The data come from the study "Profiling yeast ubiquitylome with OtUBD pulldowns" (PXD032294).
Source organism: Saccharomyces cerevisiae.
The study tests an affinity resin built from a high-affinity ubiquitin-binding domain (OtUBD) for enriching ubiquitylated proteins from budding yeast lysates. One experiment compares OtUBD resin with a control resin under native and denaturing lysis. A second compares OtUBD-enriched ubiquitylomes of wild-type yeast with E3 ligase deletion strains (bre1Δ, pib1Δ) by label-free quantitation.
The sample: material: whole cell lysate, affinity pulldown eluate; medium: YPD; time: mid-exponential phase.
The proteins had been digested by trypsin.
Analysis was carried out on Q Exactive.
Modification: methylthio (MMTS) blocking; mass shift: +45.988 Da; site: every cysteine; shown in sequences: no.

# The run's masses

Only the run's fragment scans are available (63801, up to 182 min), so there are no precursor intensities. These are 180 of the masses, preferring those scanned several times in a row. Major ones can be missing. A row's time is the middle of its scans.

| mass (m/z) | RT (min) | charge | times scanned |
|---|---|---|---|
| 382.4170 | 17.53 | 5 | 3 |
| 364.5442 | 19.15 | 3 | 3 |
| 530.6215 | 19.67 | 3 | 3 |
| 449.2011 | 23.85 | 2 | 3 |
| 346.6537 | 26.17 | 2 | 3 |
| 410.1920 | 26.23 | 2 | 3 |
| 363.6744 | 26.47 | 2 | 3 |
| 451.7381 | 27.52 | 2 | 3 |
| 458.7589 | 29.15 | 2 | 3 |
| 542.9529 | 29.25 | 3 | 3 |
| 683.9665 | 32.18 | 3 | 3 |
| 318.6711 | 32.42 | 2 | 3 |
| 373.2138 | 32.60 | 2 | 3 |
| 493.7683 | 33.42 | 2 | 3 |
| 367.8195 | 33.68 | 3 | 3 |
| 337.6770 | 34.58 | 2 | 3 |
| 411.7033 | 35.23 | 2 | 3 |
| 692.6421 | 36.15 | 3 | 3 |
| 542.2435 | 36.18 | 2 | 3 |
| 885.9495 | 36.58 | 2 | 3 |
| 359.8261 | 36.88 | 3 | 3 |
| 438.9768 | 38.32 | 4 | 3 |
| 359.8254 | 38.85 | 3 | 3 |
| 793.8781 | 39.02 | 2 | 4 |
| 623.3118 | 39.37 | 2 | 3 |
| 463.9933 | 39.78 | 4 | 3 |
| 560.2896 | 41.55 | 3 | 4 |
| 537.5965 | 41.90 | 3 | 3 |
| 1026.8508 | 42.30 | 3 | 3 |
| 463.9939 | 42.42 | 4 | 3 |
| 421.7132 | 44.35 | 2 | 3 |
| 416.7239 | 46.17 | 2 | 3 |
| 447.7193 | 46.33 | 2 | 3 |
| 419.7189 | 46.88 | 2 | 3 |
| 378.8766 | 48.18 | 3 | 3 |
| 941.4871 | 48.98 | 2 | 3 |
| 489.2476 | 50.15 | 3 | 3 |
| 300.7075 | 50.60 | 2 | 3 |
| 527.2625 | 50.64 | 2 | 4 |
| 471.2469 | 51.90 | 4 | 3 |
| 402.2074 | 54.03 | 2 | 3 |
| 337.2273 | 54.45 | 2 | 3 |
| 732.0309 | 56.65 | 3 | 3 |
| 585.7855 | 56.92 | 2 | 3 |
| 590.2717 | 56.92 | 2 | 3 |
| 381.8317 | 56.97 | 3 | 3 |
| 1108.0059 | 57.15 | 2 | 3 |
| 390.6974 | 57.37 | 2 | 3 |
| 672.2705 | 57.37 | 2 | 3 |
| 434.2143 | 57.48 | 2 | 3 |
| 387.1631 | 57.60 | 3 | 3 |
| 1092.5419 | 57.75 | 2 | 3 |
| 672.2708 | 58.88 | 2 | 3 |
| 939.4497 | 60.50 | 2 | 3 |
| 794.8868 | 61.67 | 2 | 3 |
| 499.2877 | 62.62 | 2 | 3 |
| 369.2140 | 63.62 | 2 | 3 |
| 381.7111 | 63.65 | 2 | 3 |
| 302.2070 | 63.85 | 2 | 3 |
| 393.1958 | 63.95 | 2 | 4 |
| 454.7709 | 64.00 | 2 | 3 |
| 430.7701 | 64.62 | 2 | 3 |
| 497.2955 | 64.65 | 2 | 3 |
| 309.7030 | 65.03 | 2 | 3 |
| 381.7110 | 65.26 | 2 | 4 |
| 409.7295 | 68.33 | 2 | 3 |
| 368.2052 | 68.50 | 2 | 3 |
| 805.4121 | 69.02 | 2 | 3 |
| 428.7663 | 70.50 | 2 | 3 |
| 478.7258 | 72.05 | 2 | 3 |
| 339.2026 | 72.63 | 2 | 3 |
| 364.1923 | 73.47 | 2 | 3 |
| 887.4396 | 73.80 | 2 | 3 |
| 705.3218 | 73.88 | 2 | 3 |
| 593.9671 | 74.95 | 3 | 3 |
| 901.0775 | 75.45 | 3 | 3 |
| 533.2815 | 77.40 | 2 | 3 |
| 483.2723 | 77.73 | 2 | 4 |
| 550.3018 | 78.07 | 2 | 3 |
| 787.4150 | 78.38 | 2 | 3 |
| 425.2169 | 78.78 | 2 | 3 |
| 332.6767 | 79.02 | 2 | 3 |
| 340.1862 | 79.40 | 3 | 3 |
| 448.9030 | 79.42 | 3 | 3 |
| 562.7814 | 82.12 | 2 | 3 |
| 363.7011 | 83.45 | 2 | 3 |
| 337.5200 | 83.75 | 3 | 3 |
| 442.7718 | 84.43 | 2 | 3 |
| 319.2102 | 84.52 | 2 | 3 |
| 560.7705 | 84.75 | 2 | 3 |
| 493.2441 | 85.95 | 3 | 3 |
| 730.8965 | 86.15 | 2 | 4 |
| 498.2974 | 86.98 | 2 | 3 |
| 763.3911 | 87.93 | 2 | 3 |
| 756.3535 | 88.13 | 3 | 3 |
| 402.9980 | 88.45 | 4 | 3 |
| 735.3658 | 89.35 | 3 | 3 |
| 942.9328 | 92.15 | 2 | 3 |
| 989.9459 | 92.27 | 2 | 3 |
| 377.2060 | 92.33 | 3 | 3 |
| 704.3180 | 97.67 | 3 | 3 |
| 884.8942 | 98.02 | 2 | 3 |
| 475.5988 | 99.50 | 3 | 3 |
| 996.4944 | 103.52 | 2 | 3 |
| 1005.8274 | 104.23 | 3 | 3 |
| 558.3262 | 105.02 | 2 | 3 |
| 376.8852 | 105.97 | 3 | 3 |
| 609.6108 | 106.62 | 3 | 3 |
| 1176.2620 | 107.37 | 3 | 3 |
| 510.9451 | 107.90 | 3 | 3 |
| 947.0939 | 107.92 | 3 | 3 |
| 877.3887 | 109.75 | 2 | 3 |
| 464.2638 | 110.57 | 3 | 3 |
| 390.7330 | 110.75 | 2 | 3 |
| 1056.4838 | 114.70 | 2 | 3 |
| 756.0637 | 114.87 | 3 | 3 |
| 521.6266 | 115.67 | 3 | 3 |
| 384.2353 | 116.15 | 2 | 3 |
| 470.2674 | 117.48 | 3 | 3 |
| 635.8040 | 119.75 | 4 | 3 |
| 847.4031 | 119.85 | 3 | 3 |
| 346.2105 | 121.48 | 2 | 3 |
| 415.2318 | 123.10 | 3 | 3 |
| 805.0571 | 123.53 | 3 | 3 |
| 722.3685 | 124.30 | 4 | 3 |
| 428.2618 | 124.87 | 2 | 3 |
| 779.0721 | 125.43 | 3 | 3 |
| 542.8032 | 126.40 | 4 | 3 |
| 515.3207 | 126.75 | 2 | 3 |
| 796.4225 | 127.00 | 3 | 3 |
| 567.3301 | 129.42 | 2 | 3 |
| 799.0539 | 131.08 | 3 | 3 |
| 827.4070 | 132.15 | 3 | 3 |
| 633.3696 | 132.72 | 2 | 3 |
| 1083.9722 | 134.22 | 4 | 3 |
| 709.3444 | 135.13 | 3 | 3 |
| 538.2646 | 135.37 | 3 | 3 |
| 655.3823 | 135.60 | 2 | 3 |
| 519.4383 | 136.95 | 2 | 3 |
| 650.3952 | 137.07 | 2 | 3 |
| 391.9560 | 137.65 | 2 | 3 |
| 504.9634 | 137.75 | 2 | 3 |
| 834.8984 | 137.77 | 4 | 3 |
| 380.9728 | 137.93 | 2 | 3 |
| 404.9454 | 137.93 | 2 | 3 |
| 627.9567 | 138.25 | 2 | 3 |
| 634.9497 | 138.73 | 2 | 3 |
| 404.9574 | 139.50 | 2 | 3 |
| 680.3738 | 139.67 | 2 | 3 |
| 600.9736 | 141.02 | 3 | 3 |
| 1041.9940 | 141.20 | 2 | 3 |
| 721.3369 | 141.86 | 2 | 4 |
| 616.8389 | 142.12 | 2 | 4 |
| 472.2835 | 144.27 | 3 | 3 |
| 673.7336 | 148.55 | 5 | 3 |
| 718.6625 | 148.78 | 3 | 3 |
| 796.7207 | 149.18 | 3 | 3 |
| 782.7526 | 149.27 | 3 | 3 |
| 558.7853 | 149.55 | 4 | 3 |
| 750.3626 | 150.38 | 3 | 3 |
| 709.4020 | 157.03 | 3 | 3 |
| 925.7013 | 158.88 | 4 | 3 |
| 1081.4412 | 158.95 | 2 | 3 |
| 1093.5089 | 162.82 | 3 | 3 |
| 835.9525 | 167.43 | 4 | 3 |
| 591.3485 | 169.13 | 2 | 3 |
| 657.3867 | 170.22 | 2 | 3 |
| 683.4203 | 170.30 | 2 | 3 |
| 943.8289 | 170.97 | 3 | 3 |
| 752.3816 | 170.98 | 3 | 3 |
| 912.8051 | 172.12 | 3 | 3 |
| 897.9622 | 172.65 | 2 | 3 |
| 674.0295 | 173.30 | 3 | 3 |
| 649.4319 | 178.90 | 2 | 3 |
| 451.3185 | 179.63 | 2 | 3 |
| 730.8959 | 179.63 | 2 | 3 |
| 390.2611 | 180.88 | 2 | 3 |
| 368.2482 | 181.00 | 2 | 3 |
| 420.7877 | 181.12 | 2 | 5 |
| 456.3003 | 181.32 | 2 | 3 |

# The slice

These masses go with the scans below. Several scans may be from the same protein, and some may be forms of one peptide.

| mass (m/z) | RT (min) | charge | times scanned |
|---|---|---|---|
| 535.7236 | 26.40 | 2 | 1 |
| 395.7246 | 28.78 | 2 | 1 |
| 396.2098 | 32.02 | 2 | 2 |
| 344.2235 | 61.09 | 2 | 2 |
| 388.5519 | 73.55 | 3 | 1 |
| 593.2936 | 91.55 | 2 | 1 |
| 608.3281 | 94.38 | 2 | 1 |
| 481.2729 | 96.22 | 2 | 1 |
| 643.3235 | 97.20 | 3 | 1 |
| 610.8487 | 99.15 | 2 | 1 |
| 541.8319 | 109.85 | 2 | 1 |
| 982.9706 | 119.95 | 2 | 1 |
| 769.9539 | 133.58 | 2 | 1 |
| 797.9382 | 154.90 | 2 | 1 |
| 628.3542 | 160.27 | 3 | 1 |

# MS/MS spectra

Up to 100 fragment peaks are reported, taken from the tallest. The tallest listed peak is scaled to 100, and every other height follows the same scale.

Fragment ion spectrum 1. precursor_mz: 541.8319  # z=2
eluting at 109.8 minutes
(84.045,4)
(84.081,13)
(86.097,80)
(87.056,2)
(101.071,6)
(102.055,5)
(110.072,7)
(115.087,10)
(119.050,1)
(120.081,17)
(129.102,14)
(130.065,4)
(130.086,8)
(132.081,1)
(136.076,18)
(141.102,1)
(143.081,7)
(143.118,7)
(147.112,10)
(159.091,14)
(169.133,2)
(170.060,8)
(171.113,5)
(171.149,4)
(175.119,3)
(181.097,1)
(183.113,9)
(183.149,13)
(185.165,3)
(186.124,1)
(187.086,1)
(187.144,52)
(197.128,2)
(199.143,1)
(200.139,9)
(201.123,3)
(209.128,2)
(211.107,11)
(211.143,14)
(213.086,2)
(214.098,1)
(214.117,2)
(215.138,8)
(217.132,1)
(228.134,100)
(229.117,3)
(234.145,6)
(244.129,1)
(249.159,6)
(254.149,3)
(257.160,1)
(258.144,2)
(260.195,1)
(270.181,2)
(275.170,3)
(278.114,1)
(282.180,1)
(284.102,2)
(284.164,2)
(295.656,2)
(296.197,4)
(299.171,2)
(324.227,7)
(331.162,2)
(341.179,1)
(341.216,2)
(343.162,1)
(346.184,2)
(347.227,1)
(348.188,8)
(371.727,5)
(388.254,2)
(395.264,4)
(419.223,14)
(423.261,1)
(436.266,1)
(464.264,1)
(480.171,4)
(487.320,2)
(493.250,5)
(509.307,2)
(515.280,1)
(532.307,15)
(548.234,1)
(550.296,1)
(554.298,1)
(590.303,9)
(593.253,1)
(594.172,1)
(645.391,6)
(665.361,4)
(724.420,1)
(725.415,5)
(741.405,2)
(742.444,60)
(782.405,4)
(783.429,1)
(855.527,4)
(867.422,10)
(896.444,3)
Likeliest peptide: LNIPIIANSK
ID confidence: 0.99
Peaks accounted for:
147.112 → y1
234.145 → y2
348.188 → y3
419.223 → y4
532.307 → y5
645.391 → y6
742.444 → y7
371.727 → y7^2+
855.527 → y8
228.134 → b2
341.216 → b3
129.102 → y1-H2O
130.086 → y1-NH3
331.162 → y3-NH3
515.280 → y5-NH3
258.144 → y5-NH3^2+
725.415 → y7-NH3
211.107 → b2-NH3
200.139 → a2
183.149 → internal IP-CO
211.143 → internal IP
299.171 → internal IAN
324.227 → internal IPI
395.264 → internal PIIA
509.307 → internal PIIAN
84.081 → immonium K-NH3
86.097 → immonium L/I
87.056 → immonium N

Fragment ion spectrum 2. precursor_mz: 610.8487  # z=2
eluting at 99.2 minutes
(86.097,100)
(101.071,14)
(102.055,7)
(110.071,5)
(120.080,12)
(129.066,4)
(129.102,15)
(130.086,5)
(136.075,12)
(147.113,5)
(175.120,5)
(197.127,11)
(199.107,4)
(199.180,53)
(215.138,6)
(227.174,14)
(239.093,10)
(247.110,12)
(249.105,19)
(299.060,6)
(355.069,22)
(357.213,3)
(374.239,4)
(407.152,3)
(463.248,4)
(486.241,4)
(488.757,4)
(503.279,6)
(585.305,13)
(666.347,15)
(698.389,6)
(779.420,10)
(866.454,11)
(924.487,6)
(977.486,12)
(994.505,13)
Likeliest peptide: IIQSLYENLK
ID confidence: 0.99
Peaks accounted for:
147.113 → y1
374.239 → y3
503.279 → y4
666.347 → y5
779.420 → y6
866.454 → y7
994.505 → y8
227.174 → b2
129.102 → y1-H2O
130.086 → y1-NH3
357.213 → y3-NH3
977.486 → y8-NH3
488.757 → y8-H2O^2+
199.180 → a2
407.152 → internal YEN
86.097 → immonium L/I
101.071 → immonium Q
102.055 → immonium E
136.075 → immonium Y

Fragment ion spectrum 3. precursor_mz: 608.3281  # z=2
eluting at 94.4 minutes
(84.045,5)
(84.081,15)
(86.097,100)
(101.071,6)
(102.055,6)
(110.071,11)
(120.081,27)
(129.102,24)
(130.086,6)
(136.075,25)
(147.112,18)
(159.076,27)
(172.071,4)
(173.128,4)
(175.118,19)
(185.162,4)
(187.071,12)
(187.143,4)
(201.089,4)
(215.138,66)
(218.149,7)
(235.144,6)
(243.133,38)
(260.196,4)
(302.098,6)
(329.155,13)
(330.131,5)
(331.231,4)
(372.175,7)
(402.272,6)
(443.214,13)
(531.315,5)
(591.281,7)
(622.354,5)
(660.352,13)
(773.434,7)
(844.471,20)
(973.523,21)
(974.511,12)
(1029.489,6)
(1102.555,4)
Likeliest peptide: LEEALEEAIAK
ID confidence: 0.99
Peaks accounted for:
147.112 → y1
218.149 → y2
331.231 → y3
402.272 → y4
531.315 → y5
660.352 → y6
773.434 → y7
844.471 → y8
973.523 → y9
1102.555 → y10
243.133 → b2
372.175 → b3
443.214 → b4
129.102 → y1-H2O
130.086 → y1-NH3
215.138 → a2
330.131 → internal EEA
84.045 → immonium E-H2O
84.081 → immonium K-NH3
86.097 → immonium L/I
102.055 → immonium E

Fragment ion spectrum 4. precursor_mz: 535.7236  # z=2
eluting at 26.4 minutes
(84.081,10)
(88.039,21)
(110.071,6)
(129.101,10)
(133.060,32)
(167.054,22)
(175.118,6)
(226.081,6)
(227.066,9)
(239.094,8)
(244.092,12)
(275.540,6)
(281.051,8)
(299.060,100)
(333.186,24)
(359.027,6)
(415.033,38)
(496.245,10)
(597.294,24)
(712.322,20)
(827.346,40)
Likeliest peptide: DQDDTYGTR
ID confidence: 0.99
Peaks accounted for:
175.118 → y1
333.186 → y3
496.245 → y4
597.294 → y5
712.322 → y6
827.346 → y7
244.092 → b2
226.081 → b2-H2O
227.066 → b2-NH3
88.039 → a1

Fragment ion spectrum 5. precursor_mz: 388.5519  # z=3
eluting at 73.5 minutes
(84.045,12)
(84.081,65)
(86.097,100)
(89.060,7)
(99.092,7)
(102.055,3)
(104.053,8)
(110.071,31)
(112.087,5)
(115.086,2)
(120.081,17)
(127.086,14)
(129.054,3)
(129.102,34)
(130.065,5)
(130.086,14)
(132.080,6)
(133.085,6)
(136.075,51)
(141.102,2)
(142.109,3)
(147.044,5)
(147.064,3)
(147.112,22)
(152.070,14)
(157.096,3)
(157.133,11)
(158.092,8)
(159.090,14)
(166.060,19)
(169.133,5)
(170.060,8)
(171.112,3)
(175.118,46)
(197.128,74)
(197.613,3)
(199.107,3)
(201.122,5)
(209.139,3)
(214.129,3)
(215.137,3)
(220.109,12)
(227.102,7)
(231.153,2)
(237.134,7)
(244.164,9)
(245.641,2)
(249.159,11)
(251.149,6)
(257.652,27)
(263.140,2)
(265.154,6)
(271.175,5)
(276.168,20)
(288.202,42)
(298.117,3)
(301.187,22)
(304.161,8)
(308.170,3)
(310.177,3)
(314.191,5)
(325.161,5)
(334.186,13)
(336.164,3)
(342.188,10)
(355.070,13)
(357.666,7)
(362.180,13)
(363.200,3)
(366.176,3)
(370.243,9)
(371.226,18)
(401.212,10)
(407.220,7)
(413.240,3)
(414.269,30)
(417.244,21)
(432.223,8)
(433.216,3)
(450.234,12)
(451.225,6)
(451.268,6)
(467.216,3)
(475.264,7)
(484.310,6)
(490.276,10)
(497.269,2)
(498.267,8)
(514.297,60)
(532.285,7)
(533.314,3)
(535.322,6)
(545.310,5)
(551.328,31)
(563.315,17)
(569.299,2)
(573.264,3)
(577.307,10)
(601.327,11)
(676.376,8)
Likeliest peptide: KFSSLSPELR
ID confidence: 0.99
Peaks accounted for:
175.118 → y1
288.202 → y2
417.244 → y3
514.297 → y4
257.652 → y4^2+
601.327 → y5
276.168 → b2
363.200 → b3
450.234 → b4
563.315 → b5
158.092 → y1-NH3
271.175 → y2-NH3
497.269 → y4-NH3
432.223 → b4-H2O
545.310 → b5-H2O
535.322 → a5
84.045 → immonium E-H2O
84.081 → immonium K-NH3
86.097 → immonium L/I
102.055 → immonium E
112.087 → immonium R-NH3
120.081 → immonium F

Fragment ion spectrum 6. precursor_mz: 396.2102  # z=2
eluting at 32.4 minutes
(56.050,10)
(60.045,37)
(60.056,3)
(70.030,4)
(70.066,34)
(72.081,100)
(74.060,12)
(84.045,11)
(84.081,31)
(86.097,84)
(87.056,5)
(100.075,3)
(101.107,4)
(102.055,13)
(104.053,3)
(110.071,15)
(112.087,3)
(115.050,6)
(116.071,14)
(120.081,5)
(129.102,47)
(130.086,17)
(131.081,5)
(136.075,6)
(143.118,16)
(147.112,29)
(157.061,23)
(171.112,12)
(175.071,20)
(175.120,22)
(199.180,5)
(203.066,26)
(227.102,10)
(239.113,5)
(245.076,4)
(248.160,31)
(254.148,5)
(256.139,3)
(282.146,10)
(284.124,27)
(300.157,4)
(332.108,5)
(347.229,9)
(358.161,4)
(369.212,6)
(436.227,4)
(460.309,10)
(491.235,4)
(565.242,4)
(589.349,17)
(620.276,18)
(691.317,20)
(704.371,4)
Likeliest peptide: SDELVTK
ID confidence: 0.99
Peaks accounted for:
147.112 → y1
248.160 → y2
347.229 → y3
460.309 → y4
589.349 → y5
203.066 → b2
332.108 → b3
129.102 → y1-H2O
130.086 → y1-NH3
60.045 → a1
175.071 → a2
245.076 → internal DE
358.161 → internal DEL
72.081 → immonium V
74.060 → immonium T
84.045 → immonium E-H2O
84.081 → immonium K-NH3
86.097 → immonium L/I
101.107 → immonium K
102.055 → immonium E

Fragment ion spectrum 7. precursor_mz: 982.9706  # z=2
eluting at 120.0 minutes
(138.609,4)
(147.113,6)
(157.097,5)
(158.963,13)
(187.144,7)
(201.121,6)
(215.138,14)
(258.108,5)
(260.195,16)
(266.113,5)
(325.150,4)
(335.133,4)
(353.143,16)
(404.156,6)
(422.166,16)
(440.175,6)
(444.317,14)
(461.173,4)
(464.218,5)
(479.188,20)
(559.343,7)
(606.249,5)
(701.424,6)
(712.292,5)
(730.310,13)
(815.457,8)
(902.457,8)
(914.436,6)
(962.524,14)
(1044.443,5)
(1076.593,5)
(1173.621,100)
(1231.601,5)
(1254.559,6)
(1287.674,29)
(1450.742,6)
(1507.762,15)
Likeliest peptide: EGPSSGYNPNFNAADAILK
ID confidence: 0.99
Peaks accounted for:
147.113 → y1
260.195 → y2
444.317 → y4
559.343 → y5
701.424 → y7
815.457 → y8
962.524 → y9
1076.593 → y10
1173.621 → y11
1287.674 → y12
1450.742 → y13
1507.762 → y14
266.113 → b3-H2O
353.143 → b4-H2O
440.175 → b5-H2O
258.108 → internal AAD
335.133 → internal GYN
422.166 → internal SGYN
606.249 → internal PSSGYN

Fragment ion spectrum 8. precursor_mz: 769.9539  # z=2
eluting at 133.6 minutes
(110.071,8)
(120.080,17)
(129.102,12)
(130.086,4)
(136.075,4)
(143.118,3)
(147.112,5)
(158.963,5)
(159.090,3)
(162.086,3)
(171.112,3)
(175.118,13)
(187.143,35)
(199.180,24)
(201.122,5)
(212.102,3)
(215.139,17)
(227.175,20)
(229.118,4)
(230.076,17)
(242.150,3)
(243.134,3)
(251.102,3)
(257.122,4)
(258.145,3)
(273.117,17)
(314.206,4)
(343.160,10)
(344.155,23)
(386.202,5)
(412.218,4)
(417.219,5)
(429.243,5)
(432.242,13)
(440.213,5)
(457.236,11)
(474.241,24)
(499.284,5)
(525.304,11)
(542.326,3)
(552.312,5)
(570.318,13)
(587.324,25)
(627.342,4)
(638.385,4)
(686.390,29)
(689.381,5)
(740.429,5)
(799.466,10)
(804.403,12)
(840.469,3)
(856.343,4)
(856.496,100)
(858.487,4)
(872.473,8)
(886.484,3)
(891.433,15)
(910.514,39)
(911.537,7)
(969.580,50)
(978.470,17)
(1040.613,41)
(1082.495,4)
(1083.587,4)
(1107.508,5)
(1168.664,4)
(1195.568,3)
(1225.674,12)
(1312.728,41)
Likeliest peptide: ILSGQAIGLVLGGGGAR
ID confidence: 0.99
Peaks accounted for:
175.118 → y1
417.219 → y5
474.241 → y6
587.324 → y7
686.390 → y8
856.496 → y10
969.580 → y11
1040.613 → y12
1168.664 → y13
1312.728 → y15
227.175 → b2
314.206 → b3
499.284 → b5
570.318 → b6
740.429 → b8
552.312 → b6-H2O
199.180 → a2
542.326 → a6
143.118 → internal IG-CO
171.112 → internal IG
201.122 → internal LS
242.150 → internal AIG
257.122 → internal GQA
258.145 → internal LSG
273.117 → internal SGQ
344.155 → internal SGQA
386.202 → internal LSGQ

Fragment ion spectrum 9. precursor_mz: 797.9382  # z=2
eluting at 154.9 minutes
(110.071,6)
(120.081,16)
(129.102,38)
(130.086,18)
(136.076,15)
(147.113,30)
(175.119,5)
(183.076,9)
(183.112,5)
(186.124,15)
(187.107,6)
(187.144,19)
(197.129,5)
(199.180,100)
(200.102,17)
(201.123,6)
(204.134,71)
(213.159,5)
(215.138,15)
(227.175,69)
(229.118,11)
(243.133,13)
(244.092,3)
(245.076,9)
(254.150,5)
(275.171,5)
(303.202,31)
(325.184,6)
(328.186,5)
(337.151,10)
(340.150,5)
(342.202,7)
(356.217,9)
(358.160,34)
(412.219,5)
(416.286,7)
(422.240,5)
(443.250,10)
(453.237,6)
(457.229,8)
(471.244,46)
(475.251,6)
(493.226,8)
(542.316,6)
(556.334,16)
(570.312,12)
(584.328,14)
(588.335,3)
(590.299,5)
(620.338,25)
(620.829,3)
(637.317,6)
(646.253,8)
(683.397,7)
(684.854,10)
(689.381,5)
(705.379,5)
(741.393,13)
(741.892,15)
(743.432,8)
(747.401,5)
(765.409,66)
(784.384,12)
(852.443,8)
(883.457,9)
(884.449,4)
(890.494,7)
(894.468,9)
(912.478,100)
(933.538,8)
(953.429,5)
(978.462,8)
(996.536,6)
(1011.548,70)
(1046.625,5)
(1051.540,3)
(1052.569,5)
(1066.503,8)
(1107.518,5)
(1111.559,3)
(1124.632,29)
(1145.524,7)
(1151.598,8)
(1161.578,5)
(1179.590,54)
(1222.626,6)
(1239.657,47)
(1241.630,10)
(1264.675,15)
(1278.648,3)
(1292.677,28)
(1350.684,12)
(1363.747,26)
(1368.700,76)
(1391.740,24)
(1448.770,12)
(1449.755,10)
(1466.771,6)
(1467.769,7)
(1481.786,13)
Likeliest peptide: LLEKDLEFFELAK
ID confidence: 0.99
Peaks accounted for:
147.113 → y1
883.457 → y7
996.536 → y8
1111.559 → y9
1239.657 → y10
620.338 → y10^2+
1368.700 → y11
684.854 → y11^2+
1481.786 → y12
741.393 → y12^2+
227.175 → b2
356.217 → b3
1448.770 → b12
129.102 → y1-H2O
130.086 → y1-NH3
201.123 → y2-NH3
443.250 → y4-NH3
1222.626 → y10-NH3
1350.684 → y11-H2O
199.180 → a2
340.150 → internal DLE-H2O
358.160 → internal DLE
120.081 → immonium F
741.892 → y12^2+ iso1

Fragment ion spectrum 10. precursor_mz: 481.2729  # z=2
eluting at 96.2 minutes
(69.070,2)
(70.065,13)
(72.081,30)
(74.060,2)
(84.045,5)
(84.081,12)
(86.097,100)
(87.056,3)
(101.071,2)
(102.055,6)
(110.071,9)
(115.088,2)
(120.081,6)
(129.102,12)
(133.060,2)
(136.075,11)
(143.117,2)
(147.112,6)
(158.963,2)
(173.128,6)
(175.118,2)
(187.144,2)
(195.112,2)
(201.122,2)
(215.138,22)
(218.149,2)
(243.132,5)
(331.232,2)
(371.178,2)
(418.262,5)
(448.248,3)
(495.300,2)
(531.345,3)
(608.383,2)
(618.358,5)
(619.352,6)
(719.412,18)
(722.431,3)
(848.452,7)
Likeliest peptide: IEGMLSLAK
ID confidence: 0.99
Peaks accounted for:
147.112 → y1
218.149 → y2
331.232 → y3
418.262 → y4
531.345 → y5
719.412 → y7
848.452 → y8
243.132 → b2
129.102 → y1-H2O
201.122 → y2-NH3
215.138 → a2
84.045 → immonium E-H2O
84.081 → immonium K-NH3
86.097 → immonium L/I
102.055 → immonium E

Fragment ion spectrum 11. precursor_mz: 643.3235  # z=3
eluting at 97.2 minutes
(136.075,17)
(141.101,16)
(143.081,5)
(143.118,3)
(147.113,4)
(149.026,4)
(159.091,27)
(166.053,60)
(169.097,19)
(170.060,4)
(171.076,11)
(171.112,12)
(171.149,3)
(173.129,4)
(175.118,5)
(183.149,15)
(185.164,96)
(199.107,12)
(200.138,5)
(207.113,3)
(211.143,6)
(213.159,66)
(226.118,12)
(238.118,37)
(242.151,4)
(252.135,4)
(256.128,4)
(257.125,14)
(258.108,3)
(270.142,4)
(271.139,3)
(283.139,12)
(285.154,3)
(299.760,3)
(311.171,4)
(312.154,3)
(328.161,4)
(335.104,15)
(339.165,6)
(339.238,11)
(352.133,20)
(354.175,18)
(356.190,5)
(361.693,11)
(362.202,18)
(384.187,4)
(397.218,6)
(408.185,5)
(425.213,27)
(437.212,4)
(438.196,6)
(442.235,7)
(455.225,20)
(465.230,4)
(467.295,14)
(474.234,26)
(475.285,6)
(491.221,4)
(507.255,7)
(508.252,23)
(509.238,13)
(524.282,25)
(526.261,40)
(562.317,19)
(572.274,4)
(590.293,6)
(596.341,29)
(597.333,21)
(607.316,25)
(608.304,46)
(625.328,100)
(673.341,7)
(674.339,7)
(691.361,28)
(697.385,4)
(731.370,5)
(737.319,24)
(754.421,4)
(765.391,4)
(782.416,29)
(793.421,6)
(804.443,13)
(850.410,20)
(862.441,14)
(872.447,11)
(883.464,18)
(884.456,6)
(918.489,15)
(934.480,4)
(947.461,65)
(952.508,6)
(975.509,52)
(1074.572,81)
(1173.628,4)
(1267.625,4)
Likeliest peptide: no reliable match
Several fragments fit a peptide of similar m/z: IVVGNIESITNK, 2+, precursor 643.87. Ions: y1 147.113, b2 213.159, y3 362.202, y4 475.285, y5 562.317, y6 691.361, y7 804.443, y8 918.489, y9 975.509, y10 1074.572

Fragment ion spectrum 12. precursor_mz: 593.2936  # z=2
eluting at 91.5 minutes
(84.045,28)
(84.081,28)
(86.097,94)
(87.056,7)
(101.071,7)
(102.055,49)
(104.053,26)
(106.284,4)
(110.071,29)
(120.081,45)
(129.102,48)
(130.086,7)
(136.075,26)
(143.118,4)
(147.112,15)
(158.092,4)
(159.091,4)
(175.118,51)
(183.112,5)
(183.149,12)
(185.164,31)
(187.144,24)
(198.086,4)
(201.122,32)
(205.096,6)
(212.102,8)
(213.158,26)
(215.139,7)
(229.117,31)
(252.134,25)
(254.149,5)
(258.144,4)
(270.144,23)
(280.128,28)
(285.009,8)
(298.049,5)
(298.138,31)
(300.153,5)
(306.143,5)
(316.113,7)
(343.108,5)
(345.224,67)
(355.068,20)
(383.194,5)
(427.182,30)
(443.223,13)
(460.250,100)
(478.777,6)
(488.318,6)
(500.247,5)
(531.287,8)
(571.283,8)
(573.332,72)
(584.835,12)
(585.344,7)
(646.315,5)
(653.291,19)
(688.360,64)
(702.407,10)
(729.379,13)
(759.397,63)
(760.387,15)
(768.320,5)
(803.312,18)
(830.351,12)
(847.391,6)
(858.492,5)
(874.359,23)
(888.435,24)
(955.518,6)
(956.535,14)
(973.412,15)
Likeliest peptide: not identified

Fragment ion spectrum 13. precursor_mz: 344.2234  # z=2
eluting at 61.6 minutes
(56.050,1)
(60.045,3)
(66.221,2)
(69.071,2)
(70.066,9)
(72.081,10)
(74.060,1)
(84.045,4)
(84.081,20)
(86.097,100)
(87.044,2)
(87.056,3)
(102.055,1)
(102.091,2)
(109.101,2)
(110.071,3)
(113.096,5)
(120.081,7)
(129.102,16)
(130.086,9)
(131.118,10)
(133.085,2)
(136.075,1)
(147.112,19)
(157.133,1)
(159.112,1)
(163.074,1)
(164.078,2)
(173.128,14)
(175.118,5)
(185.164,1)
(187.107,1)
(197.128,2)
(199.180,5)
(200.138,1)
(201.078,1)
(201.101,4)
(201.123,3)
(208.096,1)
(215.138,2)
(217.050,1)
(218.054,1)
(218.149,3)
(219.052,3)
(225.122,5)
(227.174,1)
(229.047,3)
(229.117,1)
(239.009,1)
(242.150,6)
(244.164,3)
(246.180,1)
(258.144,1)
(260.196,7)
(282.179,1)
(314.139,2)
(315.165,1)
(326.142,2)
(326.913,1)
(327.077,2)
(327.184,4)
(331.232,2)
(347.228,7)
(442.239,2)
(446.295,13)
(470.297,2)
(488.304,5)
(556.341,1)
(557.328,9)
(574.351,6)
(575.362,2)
Likeliest peptide: LSGVIAK
ID confidence: 0.98
Peaks accounted for:
147.112 → y1
218.149 → y2
331.232 → y3
244.164 → y5^2+
574.351 → y6
201.123 → b2
258.144 → b3
470.297 → b5
129.102 → y1-H2O
130.086 → y1-NH3
200.138 → y2-H2O
556.341 → y6-H2O
557.328 → y6-NH3
173.128 → a2
60.045 → immonium S
72.081 → immonium V
84.081 → immonium K-NH3
86.097 → immonium L/I

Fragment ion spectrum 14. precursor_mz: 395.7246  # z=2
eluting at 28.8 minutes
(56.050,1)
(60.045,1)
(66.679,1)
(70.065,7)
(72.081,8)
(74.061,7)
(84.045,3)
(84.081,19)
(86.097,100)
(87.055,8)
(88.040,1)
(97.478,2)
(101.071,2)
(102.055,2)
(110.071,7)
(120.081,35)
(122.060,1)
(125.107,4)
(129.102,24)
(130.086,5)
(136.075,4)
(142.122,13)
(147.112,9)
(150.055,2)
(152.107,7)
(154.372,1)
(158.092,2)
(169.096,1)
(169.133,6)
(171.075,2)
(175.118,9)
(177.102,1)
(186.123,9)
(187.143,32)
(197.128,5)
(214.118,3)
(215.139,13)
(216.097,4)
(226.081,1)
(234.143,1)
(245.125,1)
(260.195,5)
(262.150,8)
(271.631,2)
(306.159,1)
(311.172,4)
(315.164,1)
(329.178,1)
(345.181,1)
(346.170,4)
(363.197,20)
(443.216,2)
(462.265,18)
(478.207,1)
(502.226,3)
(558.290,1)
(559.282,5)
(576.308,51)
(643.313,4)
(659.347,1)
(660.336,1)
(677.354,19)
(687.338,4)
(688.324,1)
Likeliest peptide: LTNVTSR
ID confidence: 0.99
Peaks accounted for:
175.118 → y1
262.150 → y2
363.197 → y3
462.265 → y4
576.308 → y5
677.354 → y6
215.139 → b2
329.178 → b3
158.092 → y1-NH3
245.125 → y2-NH3
346.170 → y3-NH3
559.282 → y5-NH3
659.347 → y6-H2O
197.128 → b2-H2O
311.172 → b3-H2O
187.143 → a2
186.123 → internal NV-CO
214.118 → internal NV
216.097 → internal TN
315.164 → internal TNV
60.045 → immonium S
72.081 → immonium V
74.061 → immonium T
86.097 → immonium L/I
87.055 → immonium N

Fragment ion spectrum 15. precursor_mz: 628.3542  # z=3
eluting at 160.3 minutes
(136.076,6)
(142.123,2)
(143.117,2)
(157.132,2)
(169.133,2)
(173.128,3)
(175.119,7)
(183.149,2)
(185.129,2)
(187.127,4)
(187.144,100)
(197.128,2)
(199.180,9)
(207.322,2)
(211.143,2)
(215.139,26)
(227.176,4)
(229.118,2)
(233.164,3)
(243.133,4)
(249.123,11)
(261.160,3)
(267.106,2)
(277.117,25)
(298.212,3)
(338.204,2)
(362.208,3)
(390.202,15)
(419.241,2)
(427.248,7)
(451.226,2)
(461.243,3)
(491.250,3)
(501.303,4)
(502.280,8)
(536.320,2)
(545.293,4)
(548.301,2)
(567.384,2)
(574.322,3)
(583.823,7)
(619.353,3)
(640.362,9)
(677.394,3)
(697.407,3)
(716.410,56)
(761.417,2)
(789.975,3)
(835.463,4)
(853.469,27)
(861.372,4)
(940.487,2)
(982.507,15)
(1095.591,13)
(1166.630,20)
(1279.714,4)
Likeliest peptide: TLFELLALEHPSIMIR
ID confidence: 0.99
Peaks accounted for:
175.119 → y1
419.241 → y3
619.353 → y5
716.410 → y6
853.469 → y7
982.507 → y8
1095.591 → y9
548.301 → y9^2+
1166.630 → y10
583.823 → y10^2+
1279.714 → y11
640.362 → y11^2+
761.417 → y13^2+
215.139 → b2
362.208 → b3
491.250 → b4
835.463 → y7-H2O
197.128 → b2-H2O
187.144 → a2
157.132 → internal LA-CO
185.129 → internal LA
199.180 → internal LL-CO
227.176 → internal LL
233.164 → internal LF-CO
243.133 → internal EL
249.123 → internal FE-CO
261.160 → internal LF
267.106 → internal EH
277.117 → internal FE
298.212 → internal LLA
390.202 → internal LFE
451.226 → internal ALEH

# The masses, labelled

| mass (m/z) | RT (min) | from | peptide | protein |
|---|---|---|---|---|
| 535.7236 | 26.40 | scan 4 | DQDDTYGTR | TRM1 |
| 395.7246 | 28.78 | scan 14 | LTNVTSR | MCH4 |
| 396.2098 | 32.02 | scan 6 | SDELVTK | AVL9 |
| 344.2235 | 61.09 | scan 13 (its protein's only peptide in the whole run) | LSGVIAK | KKQ8 (rests on one peptide) |
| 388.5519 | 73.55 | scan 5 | KFSSLSPELR | NTE1 |
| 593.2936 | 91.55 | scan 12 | not assigned | - |
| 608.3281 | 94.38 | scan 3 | LEEALEEAIAK | PLP2 |
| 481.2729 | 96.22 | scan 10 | IEGMLSLAK | TRM1 |
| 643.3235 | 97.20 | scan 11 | not assigned | - |
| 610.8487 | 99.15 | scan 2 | IIQSLYENLK | AVL9 |
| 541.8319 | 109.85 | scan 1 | LNIPIIANSK | MCH4 |
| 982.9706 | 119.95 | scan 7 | EGPSSGYNPNFNAADAILK | MCH4 |
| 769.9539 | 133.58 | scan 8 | ILSGQAIGLVLGGGGAR | NTE1 |
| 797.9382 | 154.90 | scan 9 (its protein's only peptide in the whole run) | LLEKDLEFFELAK | NNT1 (rests on one peptide) |
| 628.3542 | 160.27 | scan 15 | TLFELLALEHPSIMIR | NTE1 |

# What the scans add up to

- Scans 1, 7 and 14: 3 peptides of Probable transporter MCH4 (MCH4, Q08268). These scans cover residues 2-11, 35-53 and 66-72 of its 501 residues.
- Scans 2 and 6: 2 peptides of Late secretory pathway protein AVL9 (AVL9, Q12500). These scans cover residues 104-110 and 157-166 of its 764 residues.
- Scans 4 and 10: 2 peptides of tRNA (guanine(26)-N(2))-dimethyltransferase, mitochondrial (TRM1, P15565). These scans cover residues 407-415 and 418-426 of its 570 residues.
- Scans 5, 8 and 15: 3 peptides of Lysophospholipase NTE1 (NTE1, Q04958). These scans cover residues 629-638, 1051-1066 and 1365-1381 of its 1679 residues.